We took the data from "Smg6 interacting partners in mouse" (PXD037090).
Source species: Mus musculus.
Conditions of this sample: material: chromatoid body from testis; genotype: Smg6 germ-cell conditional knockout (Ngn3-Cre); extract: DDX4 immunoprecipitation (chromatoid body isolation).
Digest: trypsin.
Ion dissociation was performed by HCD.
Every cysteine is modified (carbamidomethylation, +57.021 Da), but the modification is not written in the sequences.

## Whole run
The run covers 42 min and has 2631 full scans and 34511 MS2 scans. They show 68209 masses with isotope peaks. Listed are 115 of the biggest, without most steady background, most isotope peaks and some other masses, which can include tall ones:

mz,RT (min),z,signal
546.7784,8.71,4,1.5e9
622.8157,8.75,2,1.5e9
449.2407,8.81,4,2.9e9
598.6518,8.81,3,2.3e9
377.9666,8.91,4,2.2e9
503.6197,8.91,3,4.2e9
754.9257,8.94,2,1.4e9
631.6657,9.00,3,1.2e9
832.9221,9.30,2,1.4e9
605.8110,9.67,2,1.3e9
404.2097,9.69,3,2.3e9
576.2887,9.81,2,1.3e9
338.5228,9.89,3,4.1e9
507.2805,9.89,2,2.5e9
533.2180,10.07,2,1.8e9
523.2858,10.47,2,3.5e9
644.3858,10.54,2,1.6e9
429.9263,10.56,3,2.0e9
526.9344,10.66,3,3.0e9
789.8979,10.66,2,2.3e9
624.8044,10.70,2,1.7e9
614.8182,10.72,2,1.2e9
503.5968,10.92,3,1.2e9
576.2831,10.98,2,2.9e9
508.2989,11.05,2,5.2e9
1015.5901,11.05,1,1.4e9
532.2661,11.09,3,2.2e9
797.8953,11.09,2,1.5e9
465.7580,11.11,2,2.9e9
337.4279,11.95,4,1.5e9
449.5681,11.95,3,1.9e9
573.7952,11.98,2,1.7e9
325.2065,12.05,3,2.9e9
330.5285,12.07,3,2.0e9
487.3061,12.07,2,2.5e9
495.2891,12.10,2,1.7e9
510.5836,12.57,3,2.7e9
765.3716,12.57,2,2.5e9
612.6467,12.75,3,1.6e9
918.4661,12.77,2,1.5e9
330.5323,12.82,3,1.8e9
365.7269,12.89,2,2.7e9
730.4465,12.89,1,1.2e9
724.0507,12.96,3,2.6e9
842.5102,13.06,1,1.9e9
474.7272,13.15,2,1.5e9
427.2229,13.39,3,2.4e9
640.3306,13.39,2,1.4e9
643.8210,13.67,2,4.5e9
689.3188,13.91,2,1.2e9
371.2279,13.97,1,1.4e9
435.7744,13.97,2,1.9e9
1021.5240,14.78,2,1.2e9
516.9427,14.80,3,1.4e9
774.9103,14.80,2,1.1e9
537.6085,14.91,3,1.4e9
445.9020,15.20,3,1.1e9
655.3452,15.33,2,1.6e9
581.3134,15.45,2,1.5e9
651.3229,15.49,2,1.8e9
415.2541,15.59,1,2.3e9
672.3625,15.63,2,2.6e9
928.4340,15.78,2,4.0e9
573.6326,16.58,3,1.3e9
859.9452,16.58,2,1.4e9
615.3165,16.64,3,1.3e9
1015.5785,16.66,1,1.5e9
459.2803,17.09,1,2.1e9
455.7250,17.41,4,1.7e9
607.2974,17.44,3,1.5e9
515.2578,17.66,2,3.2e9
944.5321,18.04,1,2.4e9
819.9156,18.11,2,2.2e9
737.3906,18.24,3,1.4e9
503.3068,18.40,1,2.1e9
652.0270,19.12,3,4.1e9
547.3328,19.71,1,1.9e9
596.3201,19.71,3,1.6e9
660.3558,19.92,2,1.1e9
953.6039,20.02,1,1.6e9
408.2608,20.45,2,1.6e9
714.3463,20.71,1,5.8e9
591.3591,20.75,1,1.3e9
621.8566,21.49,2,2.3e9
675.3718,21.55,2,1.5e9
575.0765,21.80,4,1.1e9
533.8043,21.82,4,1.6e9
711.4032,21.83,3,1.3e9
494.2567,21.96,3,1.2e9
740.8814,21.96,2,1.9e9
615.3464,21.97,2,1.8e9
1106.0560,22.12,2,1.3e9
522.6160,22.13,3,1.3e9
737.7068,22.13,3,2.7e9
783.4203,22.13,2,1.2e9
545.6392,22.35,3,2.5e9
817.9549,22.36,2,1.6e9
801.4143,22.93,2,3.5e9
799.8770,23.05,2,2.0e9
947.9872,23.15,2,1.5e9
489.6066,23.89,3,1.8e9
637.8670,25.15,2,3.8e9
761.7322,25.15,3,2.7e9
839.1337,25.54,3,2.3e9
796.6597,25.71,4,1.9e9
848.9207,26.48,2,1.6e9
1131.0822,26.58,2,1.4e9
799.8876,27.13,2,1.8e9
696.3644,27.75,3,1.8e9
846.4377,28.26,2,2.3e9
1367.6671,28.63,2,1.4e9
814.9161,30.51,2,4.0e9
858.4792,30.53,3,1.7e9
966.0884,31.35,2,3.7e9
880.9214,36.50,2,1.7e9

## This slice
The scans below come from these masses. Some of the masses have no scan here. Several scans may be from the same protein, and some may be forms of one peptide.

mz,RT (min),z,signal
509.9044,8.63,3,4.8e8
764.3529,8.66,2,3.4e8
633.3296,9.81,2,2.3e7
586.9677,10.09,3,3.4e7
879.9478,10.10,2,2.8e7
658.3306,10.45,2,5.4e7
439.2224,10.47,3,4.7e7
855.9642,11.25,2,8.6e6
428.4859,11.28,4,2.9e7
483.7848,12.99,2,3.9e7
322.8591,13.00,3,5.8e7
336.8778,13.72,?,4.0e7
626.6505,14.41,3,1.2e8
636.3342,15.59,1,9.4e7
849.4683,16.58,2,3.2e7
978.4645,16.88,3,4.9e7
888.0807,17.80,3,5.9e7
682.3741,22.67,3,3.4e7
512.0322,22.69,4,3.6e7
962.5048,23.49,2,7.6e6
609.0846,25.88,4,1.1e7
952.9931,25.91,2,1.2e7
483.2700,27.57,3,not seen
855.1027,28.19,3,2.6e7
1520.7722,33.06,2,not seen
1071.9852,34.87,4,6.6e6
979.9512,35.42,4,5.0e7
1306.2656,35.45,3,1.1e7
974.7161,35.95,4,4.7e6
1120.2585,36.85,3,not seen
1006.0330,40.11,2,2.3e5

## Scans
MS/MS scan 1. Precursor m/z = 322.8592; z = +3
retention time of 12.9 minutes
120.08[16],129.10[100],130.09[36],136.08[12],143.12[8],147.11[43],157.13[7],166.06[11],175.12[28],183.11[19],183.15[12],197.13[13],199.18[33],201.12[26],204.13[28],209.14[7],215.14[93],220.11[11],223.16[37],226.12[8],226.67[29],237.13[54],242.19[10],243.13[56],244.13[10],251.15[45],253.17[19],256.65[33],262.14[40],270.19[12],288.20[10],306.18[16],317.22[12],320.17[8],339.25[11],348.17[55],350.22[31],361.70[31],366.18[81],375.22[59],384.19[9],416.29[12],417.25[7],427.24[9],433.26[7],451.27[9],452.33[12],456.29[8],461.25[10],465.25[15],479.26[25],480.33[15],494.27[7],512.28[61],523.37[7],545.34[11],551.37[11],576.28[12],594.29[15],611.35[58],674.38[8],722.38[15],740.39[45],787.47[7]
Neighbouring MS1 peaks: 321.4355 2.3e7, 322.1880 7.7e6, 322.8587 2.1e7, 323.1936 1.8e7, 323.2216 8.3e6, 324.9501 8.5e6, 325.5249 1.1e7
Shortlist:
* ILEVHIDK	98%
Assignments:
mz,ion
129.10,y1-H2O
130.09,y1-NH3
147.11,y1
199.18,a2
256.65,y4^2
262.14,y2
306.18,y5^2
348.17,internal-EVH-H2O
350.22,internal-VHI
361.70,y6-H2O^2
366.18,internal-EVH
375.22,y3
427.24,y7^2
465.25,internal-VHID
479.26,internal-LEVH
494.27,y4-H2O
512.28,y4
611.35,y5
722.38,y6-H2O
740.39,y6

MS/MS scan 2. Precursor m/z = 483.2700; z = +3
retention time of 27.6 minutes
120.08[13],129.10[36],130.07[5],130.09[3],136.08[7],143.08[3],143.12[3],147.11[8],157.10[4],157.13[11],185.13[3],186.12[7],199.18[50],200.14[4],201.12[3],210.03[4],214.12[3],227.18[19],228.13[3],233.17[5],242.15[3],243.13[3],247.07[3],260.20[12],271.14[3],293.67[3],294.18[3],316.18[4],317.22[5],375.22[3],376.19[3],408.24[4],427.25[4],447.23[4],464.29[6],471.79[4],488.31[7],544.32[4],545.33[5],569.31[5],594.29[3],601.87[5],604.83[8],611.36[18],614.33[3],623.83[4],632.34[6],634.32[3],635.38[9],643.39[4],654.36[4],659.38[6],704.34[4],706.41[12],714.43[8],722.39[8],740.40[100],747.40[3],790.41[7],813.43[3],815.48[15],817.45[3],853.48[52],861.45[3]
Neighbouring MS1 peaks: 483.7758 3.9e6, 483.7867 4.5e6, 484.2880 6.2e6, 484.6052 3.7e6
Shortlist:
* ALKDWQAFLDLK	99%
Assignments:
mz,ion
120.08,imm(F)
129.10,y1-H2O
130.09,y1-NH3
147.11,y1
157.13,a2
185.13,b2
260.20,y2
375.22,y3
488.31,y4
614.33,b5
623.83,y10-NH3^2
632.34,y10^2
635.38,y5
706.41,y6
813.43,b7
817.45,y7-NH3
Probable second peptide in the scan: ILEFFGLK [z=2] - b2 227.18, y3 317.22, y4 464.29, y5 611.36, y6 740.40, y7 853.48

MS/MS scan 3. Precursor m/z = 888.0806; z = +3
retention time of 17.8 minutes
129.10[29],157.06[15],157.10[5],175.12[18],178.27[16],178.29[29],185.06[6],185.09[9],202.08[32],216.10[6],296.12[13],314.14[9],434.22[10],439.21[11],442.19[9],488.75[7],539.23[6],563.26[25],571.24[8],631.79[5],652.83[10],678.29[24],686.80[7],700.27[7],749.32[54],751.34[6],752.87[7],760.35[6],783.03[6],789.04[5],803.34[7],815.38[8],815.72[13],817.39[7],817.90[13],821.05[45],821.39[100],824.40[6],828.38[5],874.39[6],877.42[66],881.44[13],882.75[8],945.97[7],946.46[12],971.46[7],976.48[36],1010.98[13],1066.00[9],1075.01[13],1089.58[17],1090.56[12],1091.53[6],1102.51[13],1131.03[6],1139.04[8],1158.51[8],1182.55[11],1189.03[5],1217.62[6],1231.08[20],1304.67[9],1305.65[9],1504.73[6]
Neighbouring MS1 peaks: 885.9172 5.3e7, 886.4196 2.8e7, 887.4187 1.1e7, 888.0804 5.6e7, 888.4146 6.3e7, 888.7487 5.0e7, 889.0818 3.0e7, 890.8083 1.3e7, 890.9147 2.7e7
Shortlist:
* SNPSEQEEKEAESQLVKADEMQR	99%
Assignments:
mz,ion
157.10,internal-PS-CO
175.12,y1
185.06,b2-NH3
185.09,internal-PS
202.08,b2
216.10,internal-SQ
296.12,internal-PSE-H2O
314.14,internal-PSE
434.22,y3
439.21,y7^2
442.19,internal-PSEQ
488.75,y8^2
563.26,y4
571.24,b10-NH3^2
652.83,y11^2
678.29,y5
700.27,internal-PSEQEE
749.32,y6
752.87,y13^2
817.39,y14^2
817.90,y14^2 M+1
821.05,y21^3
821.39,y21^3 M+1
877.42,y7
881.44,y15^2
945.97,y16^2
976.48,y8
1066.00,y18-NH3^2
1089.58,y9
1139.04,y19^2
1182.55,y20^2
1217.62,y10
1231.08,y21^2
1304.67,y11
1504.73,y13

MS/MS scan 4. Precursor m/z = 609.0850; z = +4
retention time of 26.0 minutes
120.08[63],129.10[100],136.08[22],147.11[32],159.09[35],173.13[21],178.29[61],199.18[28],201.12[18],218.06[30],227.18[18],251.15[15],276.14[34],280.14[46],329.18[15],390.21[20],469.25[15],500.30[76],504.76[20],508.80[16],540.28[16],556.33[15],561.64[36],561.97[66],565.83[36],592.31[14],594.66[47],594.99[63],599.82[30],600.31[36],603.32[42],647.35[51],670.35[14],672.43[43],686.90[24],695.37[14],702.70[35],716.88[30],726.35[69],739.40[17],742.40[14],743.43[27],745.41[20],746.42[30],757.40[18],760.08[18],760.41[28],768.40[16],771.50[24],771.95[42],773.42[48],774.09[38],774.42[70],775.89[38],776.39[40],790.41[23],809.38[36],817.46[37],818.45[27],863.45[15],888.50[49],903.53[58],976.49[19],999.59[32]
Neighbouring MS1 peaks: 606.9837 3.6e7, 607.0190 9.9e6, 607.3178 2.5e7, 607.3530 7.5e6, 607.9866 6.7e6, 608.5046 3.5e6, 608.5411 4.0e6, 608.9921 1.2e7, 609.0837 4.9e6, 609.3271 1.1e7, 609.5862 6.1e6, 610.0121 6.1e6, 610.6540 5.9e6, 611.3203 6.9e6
Shortlist: unknown

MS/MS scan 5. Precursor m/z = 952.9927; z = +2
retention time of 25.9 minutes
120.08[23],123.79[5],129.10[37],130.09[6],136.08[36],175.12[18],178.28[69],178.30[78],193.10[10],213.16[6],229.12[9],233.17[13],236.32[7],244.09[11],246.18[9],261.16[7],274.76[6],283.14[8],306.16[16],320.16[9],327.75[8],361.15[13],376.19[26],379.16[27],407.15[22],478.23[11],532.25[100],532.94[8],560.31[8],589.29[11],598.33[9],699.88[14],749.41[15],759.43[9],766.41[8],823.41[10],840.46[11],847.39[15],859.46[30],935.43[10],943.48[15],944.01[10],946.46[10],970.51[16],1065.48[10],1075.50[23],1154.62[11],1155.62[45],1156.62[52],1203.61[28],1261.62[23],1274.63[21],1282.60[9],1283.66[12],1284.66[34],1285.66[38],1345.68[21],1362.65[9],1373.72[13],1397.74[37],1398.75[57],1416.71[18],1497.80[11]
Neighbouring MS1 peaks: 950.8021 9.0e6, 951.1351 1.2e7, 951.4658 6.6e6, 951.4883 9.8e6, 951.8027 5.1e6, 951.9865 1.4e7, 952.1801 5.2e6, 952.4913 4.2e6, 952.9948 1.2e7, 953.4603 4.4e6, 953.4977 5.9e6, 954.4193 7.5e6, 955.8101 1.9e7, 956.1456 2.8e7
Shortlist:
* FIDIAAAKEVLSDPEMR	99%
Assignments:
mz,ion
120.08,imm(F)
175.12,y1
233.17,a2
261.16,b2
306.16,y2
376.19,b3
532.25,y4
560.31,b5
847.39,y7
946.46,y8
1075.50,y9
1203.61,y10
1274.63,y11
1345.68,y12
1373.72,b13
1416.71,y13
Probable second peptide in the scan: ADGYVLEGKELEFYLR [z=2] - b3 244.09, b4 407.15, y4 598.33, y6 840.46, y9 1154.62, y10 1283.66

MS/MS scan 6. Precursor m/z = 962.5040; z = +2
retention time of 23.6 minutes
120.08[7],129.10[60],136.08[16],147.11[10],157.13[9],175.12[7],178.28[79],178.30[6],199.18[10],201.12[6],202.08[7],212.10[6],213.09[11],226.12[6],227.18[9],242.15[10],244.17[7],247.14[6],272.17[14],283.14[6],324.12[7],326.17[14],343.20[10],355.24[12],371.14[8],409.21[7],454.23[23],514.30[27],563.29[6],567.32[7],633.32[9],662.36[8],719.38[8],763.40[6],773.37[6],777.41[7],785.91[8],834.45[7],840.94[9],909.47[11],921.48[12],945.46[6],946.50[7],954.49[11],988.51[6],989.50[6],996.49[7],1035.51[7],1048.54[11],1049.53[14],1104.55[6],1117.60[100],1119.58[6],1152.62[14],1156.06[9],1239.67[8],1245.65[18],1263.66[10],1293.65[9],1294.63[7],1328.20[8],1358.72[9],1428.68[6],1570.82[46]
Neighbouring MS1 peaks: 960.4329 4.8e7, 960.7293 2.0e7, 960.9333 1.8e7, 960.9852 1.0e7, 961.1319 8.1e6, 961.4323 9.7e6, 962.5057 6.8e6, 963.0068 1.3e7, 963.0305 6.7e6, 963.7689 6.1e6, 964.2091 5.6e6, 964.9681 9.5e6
Shortlist:
* YKDGVVTIGCIGFPNVGK	90%
Assignments:
mz,ion
120.08,imm(F)
129.10,y1-H2O
136.08,imm(Y)
147.11,y1
514.30,y5
563.29,b5
662.36,b6
763.40,b7
1048.54,y10
1049.53,y10 M+1
1245.65,b12-H2O
1263.66,b12

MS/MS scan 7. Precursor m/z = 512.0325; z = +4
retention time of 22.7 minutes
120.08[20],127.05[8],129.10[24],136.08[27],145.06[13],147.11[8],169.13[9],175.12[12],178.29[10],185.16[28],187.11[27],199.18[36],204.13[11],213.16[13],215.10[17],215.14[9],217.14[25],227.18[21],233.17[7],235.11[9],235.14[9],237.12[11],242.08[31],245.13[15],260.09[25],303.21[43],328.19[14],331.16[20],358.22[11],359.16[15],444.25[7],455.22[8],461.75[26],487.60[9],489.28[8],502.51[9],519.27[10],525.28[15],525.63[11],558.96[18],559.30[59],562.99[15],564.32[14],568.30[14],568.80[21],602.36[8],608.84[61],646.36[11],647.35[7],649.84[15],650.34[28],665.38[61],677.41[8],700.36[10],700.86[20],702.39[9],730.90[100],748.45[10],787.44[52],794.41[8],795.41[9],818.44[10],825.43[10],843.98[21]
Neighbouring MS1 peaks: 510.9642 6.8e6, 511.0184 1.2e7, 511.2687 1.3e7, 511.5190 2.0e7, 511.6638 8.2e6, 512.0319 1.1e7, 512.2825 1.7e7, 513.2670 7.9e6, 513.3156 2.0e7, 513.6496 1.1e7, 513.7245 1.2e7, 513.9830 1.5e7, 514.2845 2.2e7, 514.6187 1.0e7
Shortlist:
* GSDVIIMLVGNKTDLADKR	99%
Assignments:
mz,ion
127.05,b2-H2O
145.06,b2
175.12,y1
185.16,internal-VI-CO
187.11,internal-DV-CO
199.18,internal-II-CO
213.16,internal-VI
215.10,internal-DV
217.14,internal-IM-CO
227.18,internal-II
242.08,b3-H2O
245.13,internal-IM
260.09,b3
303.21,y2
328.19,internal-DVI
331.16,a4
358.22,internal-IIM
359.16,b4
487.60,y13^3
489.28,y4
559.30,y10^2
562.99,y15^3
602.36,y5
608.84,y11^2
665.38,y12^2
700.36,y6-NH3
730.90,y13^2
787.44,y14^2
818.44,y7
843.98,y15^2

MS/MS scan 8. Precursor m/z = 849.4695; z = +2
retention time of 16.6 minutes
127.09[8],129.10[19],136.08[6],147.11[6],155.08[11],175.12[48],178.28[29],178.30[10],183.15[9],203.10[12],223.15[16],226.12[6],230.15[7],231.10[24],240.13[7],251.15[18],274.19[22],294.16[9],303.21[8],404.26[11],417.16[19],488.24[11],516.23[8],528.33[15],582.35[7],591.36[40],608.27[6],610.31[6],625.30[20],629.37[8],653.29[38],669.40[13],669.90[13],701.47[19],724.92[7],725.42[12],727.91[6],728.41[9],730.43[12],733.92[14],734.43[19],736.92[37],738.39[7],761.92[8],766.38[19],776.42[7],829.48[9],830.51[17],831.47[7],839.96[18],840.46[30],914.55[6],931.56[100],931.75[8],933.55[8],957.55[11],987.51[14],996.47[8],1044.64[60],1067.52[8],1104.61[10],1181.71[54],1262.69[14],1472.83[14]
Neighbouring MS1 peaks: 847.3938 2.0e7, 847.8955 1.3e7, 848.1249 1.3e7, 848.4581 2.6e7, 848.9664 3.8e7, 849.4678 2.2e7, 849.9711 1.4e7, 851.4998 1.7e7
Shortlist:
* GPAPLGTFQVTTPQRK	99%
Assignments:
mz,ion
127.09,a2
129.10,y1-H2O
147.11,y1
155.08,b2
226.12,b3
303.21,y2
528.33,y4
629.37,y5
727.91,y13-H2O^2
728.41,y13-NH3^2
730.43,y6
736.92,y13^2
776.42,b15^2
829.48,y7
840.46,prec-H2O^2
957.55,y8
1104.61,y9
1262.69,y11
1472.83,y13
Probable second peptide in the scan: TEEGVHITEALITKR [z=2] - y1 175.12, b2 231.10, y3 404.26, b4 417.16, b5 516.23, b6 653.29, y6 701.47, b7 766.38, y7 830.51, y8 931.56, b9 996.47, y9 1044.64, y10 1181.71

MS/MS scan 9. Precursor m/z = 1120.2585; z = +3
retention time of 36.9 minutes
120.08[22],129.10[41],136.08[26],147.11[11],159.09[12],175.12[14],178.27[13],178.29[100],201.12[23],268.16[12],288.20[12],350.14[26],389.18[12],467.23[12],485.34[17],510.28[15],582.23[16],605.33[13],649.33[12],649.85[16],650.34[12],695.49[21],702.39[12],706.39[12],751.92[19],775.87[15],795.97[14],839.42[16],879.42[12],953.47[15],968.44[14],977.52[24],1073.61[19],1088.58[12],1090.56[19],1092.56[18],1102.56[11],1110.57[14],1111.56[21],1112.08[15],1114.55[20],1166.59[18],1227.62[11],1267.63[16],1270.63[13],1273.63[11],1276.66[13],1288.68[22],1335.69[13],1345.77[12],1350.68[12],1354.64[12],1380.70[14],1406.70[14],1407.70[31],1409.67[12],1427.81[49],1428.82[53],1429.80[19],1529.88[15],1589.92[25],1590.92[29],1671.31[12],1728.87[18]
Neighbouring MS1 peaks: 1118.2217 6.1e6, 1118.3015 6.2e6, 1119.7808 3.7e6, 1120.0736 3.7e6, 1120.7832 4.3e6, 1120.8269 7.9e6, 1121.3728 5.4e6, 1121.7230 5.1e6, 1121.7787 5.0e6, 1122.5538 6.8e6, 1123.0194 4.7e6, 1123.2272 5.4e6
Shortlist:
* SLIPSYIRDSTVAVVVYDITNVNSFQQTTK	90%
Assignments:
mz,ion
120.08,imm(F)
129.10,y1-H2O
136.08,imm(Y)
147.11,y1
201.12,b2
605.33,y5
702.39,b13^2
751.92,b14^2
839.42,y7
879.42,y15^2
953.47,y8
1088.58,b20-NH3^2
1166.59,y10
1267.63,y11
1380.70,y12

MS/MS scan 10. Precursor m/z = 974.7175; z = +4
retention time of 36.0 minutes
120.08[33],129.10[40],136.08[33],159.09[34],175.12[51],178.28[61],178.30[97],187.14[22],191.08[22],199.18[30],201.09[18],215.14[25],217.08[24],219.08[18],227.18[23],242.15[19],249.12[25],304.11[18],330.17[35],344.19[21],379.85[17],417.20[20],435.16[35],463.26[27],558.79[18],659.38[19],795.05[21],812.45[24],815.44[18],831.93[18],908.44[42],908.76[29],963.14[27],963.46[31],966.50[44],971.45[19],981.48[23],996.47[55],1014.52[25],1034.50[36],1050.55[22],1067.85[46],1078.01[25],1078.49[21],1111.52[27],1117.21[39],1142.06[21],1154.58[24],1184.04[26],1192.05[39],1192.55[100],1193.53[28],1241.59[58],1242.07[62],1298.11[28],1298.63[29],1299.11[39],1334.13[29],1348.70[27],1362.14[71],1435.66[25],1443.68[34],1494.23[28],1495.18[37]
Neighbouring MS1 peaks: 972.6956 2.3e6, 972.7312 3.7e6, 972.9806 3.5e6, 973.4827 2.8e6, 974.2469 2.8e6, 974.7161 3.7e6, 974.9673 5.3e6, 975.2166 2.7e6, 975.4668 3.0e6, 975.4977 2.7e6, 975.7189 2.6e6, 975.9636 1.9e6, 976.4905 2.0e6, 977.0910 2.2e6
Shortlist:
* MSSELFTLTYGALVTQLCKDYENDEDVNKQLDR	90%
Assignments:
mz,ion
120.08,imm(F)
136.08,imm(Y)
175.12,y1
191.08,a2
219.08,b2
242.15,internal-GAL
304.11,internal-SSE
330.17,internal-SEL
417.20,internal-SSEL
435.16,b4
463.26,internal-FTLT
558.79,y9^2
659.38,y5
908.44,y23^3
996.47,y25^3
1067.85,y27^3
1154.58,y29^3
1192.05,y19^2
1192.55,y19^2 M+1
1241.59,y20^2
1298.11,y21^2
1362.14,y23^2
1443.68,y24^2
1494.23,y25^2

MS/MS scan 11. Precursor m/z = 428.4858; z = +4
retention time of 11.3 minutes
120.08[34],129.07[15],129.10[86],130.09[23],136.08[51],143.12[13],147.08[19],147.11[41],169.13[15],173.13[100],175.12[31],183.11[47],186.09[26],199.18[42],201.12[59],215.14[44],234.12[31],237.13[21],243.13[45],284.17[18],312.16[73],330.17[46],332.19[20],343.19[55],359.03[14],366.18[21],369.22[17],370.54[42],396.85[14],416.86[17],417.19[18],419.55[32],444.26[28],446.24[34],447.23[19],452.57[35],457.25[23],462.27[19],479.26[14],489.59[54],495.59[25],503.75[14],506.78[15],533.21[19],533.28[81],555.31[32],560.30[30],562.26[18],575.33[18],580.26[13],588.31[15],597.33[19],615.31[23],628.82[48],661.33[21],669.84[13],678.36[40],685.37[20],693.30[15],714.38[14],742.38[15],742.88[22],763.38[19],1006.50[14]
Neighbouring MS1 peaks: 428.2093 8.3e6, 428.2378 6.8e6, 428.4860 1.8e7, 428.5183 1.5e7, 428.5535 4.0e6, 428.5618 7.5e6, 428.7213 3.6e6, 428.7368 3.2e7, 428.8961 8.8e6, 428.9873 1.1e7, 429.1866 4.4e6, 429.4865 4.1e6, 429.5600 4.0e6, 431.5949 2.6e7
Relative to scan 1, the neutral mass is about 744.36 Da heavier. The peaks in common include scan 1's y1. Shifted by that mass, divided by the ion's charge: scan 1's y2 to 1006.50 (y9 here), y4^2 to 628.82 (y11^2 here), y5^2 to 678.36 (y12^2 here).
Shortlist:
* ILEVHIDKGMKDGQK	95%
Assignments:
mz,ion
129.10,y1-H2O
130.09,y1-NH3
147.11,y1
199.18,a2
332.19,y3
366.18,internal-EVH
419.55,y11^3
446.24,y8^2
452.57,y12^3
479.26,internal-LEVH
495.59,y13^3
503.75,y9^2
533.28,y14^3
560.30,y10^2
628.82,y11^2
669.84,y12-NH3^2
678.36,y12^2
742.88,y13^2
763.38,y7
1006.50,y9

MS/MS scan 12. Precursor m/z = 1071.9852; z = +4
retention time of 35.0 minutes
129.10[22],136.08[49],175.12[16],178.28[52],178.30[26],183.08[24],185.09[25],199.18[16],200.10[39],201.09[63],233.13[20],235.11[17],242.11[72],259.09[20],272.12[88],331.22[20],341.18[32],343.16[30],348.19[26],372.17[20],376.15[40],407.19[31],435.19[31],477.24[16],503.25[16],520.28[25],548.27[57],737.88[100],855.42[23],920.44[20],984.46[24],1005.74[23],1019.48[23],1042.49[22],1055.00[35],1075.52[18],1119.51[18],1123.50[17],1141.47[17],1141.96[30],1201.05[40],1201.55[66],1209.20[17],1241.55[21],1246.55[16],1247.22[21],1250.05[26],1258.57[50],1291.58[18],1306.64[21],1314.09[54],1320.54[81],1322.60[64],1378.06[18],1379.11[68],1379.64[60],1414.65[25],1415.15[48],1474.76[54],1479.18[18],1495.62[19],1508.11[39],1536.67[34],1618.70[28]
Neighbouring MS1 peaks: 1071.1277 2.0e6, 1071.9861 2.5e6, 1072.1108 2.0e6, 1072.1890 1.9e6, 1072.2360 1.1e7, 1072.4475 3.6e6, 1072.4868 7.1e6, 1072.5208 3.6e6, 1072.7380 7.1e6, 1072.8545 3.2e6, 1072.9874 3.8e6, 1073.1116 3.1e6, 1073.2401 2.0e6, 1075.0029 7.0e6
Shortlist:
* AEAYLIEEMYDEAIQDYEAAQEHNENDQQIREGLEK	90%
Assignments:
mz,ion
129.10,y1-H2O
136.08,imm(Y)
183.08,b2-H2O
201.09,b2
272.12,b3
348.19,internal-AYL
372.17,internal-IEE
407.19,a4
435.19,b4
477.24,internal-EAYL
520.28,a5
548.27,b5
855.42,y14^2
1019.48,y17^2
1055.00,y18^2
1119.51,y19^2
1201.05,y20^2
1201.55,y20^2 M+1
1246.55,y31^3
1250.05,y21-NH3^2
1258.57,y21^2
1314.09,y22-NH3^2
1322.60,y22^2
1414.65,y24^2
1415.15,y24^2 M+1
1479.18,y25^2

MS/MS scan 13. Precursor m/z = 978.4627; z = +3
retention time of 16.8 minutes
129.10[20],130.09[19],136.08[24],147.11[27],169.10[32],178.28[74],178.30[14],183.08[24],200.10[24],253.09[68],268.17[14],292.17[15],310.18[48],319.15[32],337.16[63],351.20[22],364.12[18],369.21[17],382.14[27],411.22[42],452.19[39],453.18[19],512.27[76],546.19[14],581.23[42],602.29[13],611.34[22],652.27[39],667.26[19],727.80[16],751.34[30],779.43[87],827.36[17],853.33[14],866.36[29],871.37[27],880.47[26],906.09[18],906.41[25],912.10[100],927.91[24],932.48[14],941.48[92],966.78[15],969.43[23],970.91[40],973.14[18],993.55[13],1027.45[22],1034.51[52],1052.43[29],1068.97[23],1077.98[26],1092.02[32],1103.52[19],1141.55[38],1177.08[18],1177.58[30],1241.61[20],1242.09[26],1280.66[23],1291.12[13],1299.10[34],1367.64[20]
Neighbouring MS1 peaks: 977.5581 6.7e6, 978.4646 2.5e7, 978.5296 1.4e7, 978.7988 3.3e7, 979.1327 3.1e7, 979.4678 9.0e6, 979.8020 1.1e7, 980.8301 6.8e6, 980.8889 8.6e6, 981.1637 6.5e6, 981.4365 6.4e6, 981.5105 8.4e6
Shortlist: unknown

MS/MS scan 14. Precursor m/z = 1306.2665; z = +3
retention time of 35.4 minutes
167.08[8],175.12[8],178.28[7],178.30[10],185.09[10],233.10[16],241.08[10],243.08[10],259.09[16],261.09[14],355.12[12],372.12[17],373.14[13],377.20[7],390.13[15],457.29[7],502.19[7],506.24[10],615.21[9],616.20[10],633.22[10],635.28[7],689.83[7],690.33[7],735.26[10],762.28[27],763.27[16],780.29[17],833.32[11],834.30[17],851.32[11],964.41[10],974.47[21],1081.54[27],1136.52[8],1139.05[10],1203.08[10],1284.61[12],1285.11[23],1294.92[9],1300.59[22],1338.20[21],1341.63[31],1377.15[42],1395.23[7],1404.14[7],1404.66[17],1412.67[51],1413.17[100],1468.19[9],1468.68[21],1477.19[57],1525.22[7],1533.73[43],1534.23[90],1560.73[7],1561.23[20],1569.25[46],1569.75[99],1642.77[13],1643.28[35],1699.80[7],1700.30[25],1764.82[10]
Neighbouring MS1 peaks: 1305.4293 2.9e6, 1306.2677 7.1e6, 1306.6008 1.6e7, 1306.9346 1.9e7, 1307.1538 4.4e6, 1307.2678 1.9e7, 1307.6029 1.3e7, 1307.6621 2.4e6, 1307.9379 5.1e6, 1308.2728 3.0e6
Shortlist:
* EMEENFALEAANYQDTIGRLQDEIQNMKEEMAR	99%
Assignments:
mz,ion
175.12,y1
233.10,a2
241.08,internal-EE-H2O
243.08,b2-H2O
259.09,internal-EE
261.09,b2
355.12,internal-EEN-H2O
372.12,b3-H2O
373.14,internal-EEN
377.20,y3
390.13,b3
506.24,y4
615.21,b5-H2O
633.22,b5
635.28,y5
689.83,y11^2
690.33,y11^2 M+1
762.28,b6-H2O
780.29,b6
833.32,b7-H2O
834.30,b7-NH3
851.32,b7
964.41,b8
974.47,y16^2
1081.54,y18^2
1136.52,y9
1139.05,y19^2
1203.08,y20^2
1284.61,y21^2
1285.11,y21^2 M+1
1300.59,prec-NH3^3
1341.63,y22^2
1377.15,y23^2
1412.67,y24^2
1413.17,y24^2 M+1
1468.19,y25-H2O^2
1468.68,y25-NH3^2
1477.19,y25^2
1525.22,y26-NH3^2
1533.73,y26^2
1534.23,y26^2 M+1
1560.73,y27-NH3^2
1561.23,y27-NH3^2 M+1
1569.25,y27^2
1569.75,y27^2 M+1
1699.80,y29^2
1700.30,y29^2 M+1

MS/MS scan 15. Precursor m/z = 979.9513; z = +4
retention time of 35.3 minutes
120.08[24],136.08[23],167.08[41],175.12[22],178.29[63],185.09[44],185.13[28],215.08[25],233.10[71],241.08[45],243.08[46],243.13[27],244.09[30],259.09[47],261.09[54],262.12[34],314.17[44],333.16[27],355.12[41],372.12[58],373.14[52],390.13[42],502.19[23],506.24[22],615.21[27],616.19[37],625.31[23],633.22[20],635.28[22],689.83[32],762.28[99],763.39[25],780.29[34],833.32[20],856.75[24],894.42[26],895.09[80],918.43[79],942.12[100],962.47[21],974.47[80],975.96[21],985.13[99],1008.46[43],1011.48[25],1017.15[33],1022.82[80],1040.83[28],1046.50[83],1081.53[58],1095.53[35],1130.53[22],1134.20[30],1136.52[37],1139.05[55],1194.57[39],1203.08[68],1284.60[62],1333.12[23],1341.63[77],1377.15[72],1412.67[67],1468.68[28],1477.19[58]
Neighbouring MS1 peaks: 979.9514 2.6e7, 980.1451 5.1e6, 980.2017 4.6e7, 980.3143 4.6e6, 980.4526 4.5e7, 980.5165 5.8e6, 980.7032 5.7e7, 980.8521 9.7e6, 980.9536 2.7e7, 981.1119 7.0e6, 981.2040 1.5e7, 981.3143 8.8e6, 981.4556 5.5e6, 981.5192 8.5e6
Same neutral mass as scan 14, in a different charge state and at about the same time. Recurring here: that scan's y18^2, y19^2, y20^2, y21^2, y22^2, y23^2, y24^2 and y25^2.
Shortlist:
* EMEENFALEAANYQDTIGRLQDEIQNMKEEMAR	99%
Assignments:
mz,ion
120.08,imm(F)
136.08,imm(Y)
175.12,y1
185.13,internal-AL
233.10,a2
241.08,internal-EE-H2O
243.08,b2-H2O
243.13,internal-LE
244.09,internal-EN
259.09,internal-EE
261.09,b2
262.12,internal-NF
314.17,internal-ALE
333.16,internal-NFA
355.12,internal-EEN-H2O
372.12,b3-H2O
373.14,internal-EEN
390.13,b3
506.24,y4
615.21,b5-H2O
616.19,b5-NH3
625.31,y10^2
633.22,b5
635.28,y5
689.83,y11^2
762.28,b6-H2O
780.29,b6
856.75,y21^3
894.42,y7
918.43,y23^3
942.12,y24^3
974.47,y16^2
985.13,y25^3
1008.46,y8
1022.82,y26^3
1046.50,y27^3
1081.53,y18^2
1095.53,y28^3
1130.53,y19-NH3^2
1136.52,y9
1139.05,y19^2
1194.57,y20-NH3^2
1203.08,y20^2
1284.60,y21^2
1333.12,y22-NH3^2
1341.63,y22^2
1377.15,y23^2
1412.67,y24^2
1468.68,y25-NH3^2
1477.19,y25^2

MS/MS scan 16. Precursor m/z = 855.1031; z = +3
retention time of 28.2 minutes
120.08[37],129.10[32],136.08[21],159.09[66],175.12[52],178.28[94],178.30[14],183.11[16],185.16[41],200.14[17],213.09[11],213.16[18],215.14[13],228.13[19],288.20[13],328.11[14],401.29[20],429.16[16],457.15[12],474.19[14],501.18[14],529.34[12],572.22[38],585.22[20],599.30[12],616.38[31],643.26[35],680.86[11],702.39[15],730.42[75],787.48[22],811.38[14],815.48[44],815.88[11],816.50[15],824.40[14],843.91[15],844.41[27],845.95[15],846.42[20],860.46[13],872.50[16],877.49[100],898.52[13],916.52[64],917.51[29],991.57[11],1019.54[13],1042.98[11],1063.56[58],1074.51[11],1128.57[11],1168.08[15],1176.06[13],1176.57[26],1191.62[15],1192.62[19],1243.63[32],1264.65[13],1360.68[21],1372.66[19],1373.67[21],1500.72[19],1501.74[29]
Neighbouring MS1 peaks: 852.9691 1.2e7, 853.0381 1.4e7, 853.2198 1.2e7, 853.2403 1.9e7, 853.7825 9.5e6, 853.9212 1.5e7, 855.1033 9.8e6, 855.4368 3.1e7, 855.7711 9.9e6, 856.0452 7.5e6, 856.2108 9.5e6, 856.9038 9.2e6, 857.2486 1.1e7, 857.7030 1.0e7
Shortlist:
* VIADRFITPDDEQWFNSQLIR	99%
Assignments:
mz,ion
120.08,imm(F)
159.09,imm(W)
175.12,y1
185.16,a2
213.09,internal-PD
213.16,b2
215.14,internal-IT
288.20,y2
328.11,internal-PDD
401.29,y3
429.16,internal-TPDD
457.15,internal-PDDE
529.34,y4
585.22,internal-PDDEQ
616.38,y5
702.39,b6
730.42,y6
787.48,a7
815.48,b7
815.88,y13-NH3^2
824.40,y13^2
843.91,b14^2
844.41,b14^2 M+1
860.46,y7-NH3
877.49,y7
898.52,b8-H2O
916.52,b8
1063.56,y8
1074.51,y17-NH3^2
1176.06,y19^2
1176.57,y19^2 M+1
1191.62,y9
1192.62,y9 M+1
1243.63,b11
1372.66,b12
1373.67,b12 M+1
1500.72,b13

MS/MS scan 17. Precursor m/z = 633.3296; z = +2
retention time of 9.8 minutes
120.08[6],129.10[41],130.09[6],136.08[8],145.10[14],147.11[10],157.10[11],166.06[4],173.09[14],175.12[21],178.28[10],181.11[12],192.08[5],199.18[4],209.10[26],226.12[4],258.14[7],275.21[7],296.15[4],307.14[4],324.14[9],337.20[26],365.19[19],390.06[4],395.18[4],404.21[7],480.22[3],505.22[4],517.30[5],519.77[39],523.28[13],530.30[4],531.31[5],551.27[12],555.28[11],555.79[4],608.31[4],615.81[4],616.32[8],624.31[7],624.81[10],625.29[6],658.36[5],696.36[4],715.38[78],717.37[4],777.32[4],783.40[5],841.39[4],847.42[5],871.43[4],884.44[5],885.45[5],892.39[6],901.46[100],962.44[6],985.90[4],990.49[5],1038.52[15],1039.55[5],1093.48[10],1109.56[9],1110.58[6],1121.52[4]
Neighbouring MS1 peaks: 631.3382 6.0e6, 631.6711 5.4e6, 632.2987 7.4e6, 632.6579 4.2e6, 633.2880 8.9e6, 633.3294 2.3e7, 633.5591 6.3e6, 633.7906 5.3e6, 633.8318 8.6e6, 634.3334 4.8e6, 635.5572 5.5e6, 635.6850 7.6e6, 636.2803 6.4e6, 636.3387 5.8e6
Shortlist:
* GVAHWGQQQVR	99%
Assignments:
mz,ion
129.10,a2
157.10,b2
175.12,y1
181.11,internal-AH-CO
209.10,internal-AH
296.15,internal-HW-CO
324.14,internal-HW
337.20,a4
365.19,b4
395.18,internal-AHW
519.77,y8^2
523.28,a5
530.30,y4
551.27,b5
555.28,y9^2
624.81,prec-NH3^2
658.36,y5
715.38,y6
884.44,y7-NH3
885.45,y7-NH3 M+1
901.46,y7
1038.52,y8
1109.56,y9

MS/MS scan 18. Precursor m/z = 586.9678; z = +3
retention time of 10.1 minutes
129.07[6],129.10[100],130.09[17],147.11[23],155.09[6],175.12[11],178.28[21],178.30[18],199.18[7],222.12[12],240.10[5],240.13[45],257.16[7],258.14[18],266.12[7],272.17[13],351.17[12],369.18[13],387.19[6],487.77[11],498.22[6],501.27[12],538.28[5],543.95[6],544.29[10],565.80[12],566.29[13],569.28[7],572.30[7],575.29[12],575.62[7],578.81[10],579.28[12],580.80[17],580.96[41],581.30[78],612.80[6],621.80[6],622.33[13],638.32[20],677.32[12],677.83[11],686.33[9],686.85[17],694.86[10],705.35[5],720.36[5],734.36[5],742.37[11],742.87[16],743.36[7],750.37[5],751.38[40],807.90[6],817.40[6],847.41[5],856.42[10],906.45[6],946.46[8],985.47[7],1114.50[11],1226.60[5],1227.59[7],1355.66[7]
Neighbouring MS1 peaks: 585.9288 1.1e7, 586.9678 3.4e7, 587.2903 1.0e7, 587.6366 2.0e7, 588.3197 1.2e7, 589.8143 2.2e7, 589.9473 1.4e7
Shortlist:
* EKEELEQREAELQK	99%
Assignments:
mz,ion
129.10,y1-H2O
130.09,y1-NH3
147.11,y1
240.13,b2-H2O
257.16,y2-H2O
258.14,b2
369.18,b3-H2O
387.19,b3
498.22,b4-H2O
501.27,y8^2
543.95,y13^3
544.29,y13^3 M+1
565.80,y9^2
580.96,prec-H2O^3
581.30,prec-NH3^3
612.80,b10-H2O^2
621.80,b10^2
622.33,y10^2
677.32,b11-H2O^2
686.33,b11^2
686.85,y11^2
734.36,b12-NH3^2
742.37,y12-H2O^2
742.87,b12^2
751.38,y12^2

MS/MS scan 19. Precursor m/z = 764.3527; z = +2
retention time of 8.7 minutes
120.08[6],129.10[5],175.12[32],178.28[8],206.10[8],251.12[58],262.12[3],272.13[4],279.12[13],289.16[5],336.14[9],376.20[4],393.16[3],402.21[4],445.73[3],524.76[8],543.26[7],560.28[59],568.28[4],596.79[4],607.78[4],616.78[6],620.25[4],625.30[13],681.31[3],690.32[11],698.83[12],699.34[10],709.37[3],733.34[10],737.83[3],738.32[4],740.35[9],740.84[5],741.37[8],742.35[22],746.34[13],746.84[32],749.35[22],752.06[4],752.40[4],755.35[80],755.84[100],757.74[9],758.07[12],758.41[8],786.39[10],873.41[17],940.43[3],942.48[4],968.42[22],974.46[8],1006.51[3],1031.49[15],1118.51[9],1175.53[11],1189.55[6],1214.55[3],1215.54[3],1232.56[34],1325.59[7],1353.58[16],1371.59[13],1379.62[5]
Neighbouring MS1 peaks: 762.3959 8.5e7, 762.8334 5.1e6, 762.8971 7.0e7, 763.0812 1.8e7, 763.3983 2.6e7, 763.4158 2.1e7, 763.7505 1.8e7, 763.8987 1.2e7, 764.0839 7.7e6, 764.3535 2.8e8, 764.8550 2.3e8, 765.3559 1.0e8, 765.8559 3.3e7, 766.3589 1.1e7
Shortlist:
* MFGGSGTSSRPSSNR	99%
Assignments:
mz,ion
120.08,imm(F)
175.12,y1
251.12,a2
262.12,internal-FGG
272.13,y2-NH3
279.12,b2
289.16,y2
336.14,b3
376.20,y3
393.16,b4
402.21,y7^2
445.73,y8^2
524.76,y10^2
543.26,y5-NH3
560.28,y5
568.28,y11^2
596.79,y12^2
616.78,y13-NH3^2
620.25,b7-H2O
625.30,y13^2
690.32,y14-NH3^2
698.83,y14^2
755.35,prec-H2O^2
755.84,prec-NH3^2
786.39,y7-NH3
873.41,y8-NH3
940.43,a10
968.42,b10
974.46,y9-NH3
1031.49,y10-NH3
1118.51,y11-NH3
1175.53,y12-NH3
1232.56,y13-NH3
1325.59,a14
1353.58,b14
1379.62,y14-NH3

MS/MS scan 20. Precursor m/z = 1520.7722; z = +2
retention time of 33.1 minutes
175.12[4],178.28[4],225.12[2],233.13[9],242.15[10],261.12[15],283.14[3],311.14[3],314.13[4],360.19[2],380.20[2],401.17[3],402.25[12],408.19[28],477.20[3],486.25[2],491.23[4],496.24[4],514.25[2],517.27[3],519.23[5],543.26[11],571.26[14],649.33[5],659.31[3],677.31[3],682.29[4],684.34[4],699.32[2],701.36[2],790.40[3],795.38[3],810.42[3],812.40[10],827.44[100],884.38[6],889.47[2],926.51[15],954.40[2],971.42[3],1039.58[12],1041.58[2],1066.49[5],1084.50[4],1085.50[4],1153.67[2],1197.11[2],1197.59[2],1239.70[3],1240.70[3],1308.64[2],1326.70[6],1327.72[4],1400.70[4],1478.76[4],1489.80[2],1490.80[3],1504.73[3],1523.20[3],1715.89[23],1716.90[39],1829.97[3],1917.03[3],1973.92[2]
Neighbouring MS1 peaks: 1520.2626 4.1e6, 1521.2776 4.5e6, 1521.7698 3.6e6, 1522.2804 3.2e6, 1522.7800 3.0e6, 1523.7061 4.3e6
Shortlist:
* IQPYFYPTDSIPEYSSILVPNVDNIR	90%
Assignments:
mz,ion
175.12,y1
225.12,b2-NH3
233.13,internal-PY-CO
242.15,b2
261.12,internal-PY
283.14,internal-YF-CO
311.14,internal-YF
314.13,internal-PTD
401.17,internal-PTDS
402.25,y3
408.19,internal-PYF
514.25,internal-PTDSI
517.27,y4
571.26,internal-PYFY
649.33,b5
677.31,internal-PEYSSI
795.38,b6-NH3
810.42,y7-NH3
812.40,b6
827.44,y7
926.51,y8
1039.58,y9
1239.70,y11
1240.70,y11 M+1
1489.80,y13
1490.80,y13 M+1
1715.89,y15
1716.90,y15 M+1

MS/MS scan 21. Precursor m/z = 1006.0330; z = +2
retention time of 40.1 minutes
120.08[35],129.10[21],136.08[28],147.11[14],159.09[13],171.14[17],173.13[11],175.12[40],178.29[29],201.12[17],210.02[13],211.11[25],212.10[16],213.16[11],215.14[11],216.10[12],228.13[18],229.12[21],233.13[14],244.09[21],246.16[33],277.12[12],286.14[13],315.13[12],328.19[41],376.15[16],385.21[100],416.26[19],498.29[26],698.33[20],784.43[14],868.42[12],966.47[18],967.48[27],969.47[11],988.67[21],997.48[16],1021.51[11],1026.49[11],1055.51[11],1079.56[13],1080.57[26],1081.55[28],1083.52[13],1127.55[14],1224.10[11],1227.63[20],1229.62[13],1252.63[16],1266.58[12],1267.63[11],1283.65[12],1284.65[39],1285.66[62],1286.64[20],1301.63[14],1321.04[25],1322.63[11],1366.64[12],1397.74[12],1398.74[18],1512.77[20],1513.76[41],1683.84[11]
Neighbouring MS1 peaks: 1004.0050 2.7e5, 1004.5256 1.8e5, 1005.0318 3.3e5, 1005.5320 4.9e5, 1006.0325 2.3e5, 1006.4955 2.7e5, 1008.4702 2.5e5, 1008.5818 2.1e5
Shortlist:
* VAGAEGKGITFIFTDNEIK isolated at M+1	40%
* anything else	60%
Assignments:
mz,ion
120.08,imm(F)
129.10,y1-H2O
147.11,y1
228.13,b3
1227.63,y10
1397.74,y12
1398.74,y12 M+1

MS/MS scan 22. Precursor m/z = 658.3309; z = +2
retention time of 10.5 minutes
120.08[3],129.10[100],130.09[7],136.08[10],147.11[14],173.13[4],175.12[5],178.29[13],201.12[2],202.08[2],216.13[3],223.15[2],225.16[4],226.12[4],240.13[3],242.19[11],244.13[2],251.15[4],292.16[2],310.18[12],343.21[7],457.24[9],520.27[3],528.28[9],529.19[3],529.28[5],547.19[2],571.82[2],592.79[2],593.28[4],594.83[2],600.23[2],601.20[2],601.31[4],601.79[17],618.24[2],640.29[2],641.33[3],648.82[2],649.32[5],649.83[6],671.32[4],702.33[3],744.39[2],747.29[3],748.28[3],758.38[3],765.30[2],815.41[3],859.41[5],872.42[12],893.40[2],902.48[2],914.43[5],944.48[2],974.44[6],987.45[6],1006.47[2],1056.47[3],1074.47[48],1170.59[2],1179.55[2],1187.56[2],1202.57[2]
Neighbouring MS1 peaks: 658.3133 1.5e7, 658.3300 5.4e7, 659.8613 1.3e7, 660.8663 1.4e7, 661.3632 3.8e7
Shortlist:
* LKSDNTEAFYK	99%
Assignments:
mz,ion
120.08,imm(F)
129.10,y1-H2O
130.09,y1-NH3
136.08,imm(Y)
147.11,y1
216.13,internal-KS
225.16,b2-NH3
242.19,b2
292.16,y2-H2O
310.18,y2
457.24,y3
528.28,y4
592.79,y10-H2O^2
593.28,y10-NH3^2
601.79,y10^2
641.33,b6-H2O
649.32,prec-H2O^2
758.38,y6
859.41,b8
872.42,y7
987.45,y8
1056.47,y9-H2O
1074.47,y9
1202.57,y10

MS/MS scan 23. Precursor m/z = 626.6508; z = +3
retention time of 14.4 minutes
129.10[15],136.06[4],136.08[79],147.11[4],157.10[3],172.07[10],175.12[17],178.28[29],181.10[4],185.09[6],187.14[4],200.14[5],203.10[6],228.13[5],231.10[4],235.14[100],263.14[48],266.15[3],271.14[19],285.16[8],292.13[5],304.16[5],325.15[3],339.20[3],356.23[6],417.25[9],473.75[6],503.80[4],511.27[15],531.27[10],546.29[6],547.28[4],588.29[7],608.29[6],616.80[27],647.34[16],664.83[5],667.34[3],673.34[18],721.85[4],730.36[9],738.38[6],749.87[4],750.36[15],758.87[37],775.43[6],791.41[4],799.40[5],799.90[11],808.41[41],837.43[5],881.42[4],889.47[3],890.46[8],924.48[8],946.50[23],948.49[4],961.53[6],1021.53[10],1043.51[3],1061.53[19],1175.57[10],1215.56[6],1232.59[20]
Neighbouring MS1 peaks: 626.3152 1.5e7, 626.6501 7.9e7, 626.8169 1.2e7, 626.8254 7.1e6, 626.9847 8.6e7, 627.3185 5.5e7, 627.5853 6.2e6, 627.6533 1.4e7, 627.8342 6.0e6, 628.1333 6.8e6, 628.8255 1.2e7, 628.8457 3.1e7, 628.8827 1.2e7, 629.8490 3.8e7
Shortlist: unassigned

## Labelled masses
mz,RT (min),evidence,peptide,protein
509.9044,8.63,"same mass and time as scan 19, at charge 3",MFGGSGTSSRPSSNR,Vim
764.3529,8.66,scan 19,MFGGSGTSSRPSSNR,Vim
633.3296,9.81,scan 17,GVAHWGQQQVR,Dnah8
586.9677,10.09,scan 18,EKEELEQREAELQK,Eif3a
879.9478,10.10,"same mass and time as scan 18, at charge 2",EKEELEQREAELQK,Eif3a
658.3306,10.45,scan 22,LKSDNTEAFYK,Dnajc3
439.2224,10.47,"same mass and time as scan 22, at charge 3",LKSDNTEAFYK,Dnajc3
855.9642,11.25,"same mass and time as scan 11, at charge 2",ILEVHIDKGMKDGQK,Dnaja1
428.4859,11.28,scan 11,ILEVHIDKGMKDGQK,Dnaja1
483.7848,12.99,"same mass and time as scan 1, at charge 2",ILEVHIDK,Dnaja1
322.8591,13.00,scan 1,ILEVHIDK,Dnaja1
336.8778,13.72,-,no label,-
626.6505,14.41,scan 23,no label,-
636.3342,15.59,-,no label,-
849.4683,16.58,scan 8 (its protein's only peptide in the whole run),GPAPLGTFQVTTPQRK,Lbr (rests on one peptide)
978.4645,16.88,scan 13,no label,-
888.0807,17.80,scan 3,SNPSEQEEKEAESQLVKADEMQR,Dnajc3
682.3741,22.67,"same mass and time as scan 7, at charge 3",GSDVIIMLVGNKTDLADKR,Rab6a (or a close relative)
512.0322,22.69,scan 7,GSDVIIMLVGNKTDLADKR,Rab6a (or a close relative)
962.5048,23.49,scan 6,YKDGVVTIGCIGFPNVGK,Gnl1
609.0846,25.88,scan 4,no label,-
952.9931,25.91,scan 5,FIDIAAAKEVLSDPEMR,Dnajc3
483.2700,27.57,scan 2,ALKDWQAFLDLK,Dnah8 (or a close relative)
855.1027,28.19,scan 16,VIADRFITPDDEQWFNSQLIR,Dnah8
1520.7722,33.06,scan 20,IQPYFYPTDSIPEYSSILVPNVDNIR,Dnah8
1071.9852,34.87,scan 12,AEAYLIEEMYDEAIQDYEAAQEHNENDQQIREGLEK,Dnajc3
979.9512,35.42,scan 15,EMEENFALEAANYQDTIGRLQDEIQNMKEEMAR,Vim
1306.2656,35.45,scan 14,EMEENFALEAANYQDTIGRLQDEIQNMKEEMAR,Vim
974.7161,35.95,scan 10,MSSELFTLTYGALVTQLCKDYENDEDVNKQLDR,Trappc3
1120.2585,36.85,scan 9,SLIPSYIRDSTVAVVVYDITNVNSFQQTTK,Rab6a
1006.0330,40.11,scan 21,VAGAEGKGITFIFTDNEIK isolated at M+1 (only a guess),"Dnah8, if the peptide is right"

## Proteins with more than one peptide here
- Scans 1 and 11: 2 peptides of DnaJ homolog subfamily A member 1 (Dnaja1, P63037). These scans cover residues 207-221 of its 397 residues.
- Scans 2, 16, 17 and 20: 4 peptides of Dynein axonemal heavy chain 8 (Dnah8, Q91XQ0). These scans cover residues 1162-1172, 1566-1577, 2653-2678 and 2936-2956 of its 4731 residues. 1 of the peptides could also come from a close relative. Scan 21 may belong here too.
- Scans 3, 5, 12 and 22: 4 peptides of DnaJ homolog subfamily C member 3 (Dnajc3, Q91YW3). These scans cover residues 134-156, 217-227, 347-382 and 439-455 of its 504 residues.
- Scans 7 and 9: 2 peptides of Ras-related protein Rab-6A (Rab6a, P35279). These scans cover residues 77-106 and 116-134 of its 208 residues. 1 of the peptides could also come from a close relative.
- Scans 14, 15 and 19: 2 peptides of Vimentin (Vim, P20152). These scans cover residues 14-28 and 346-378 of its 466 residues.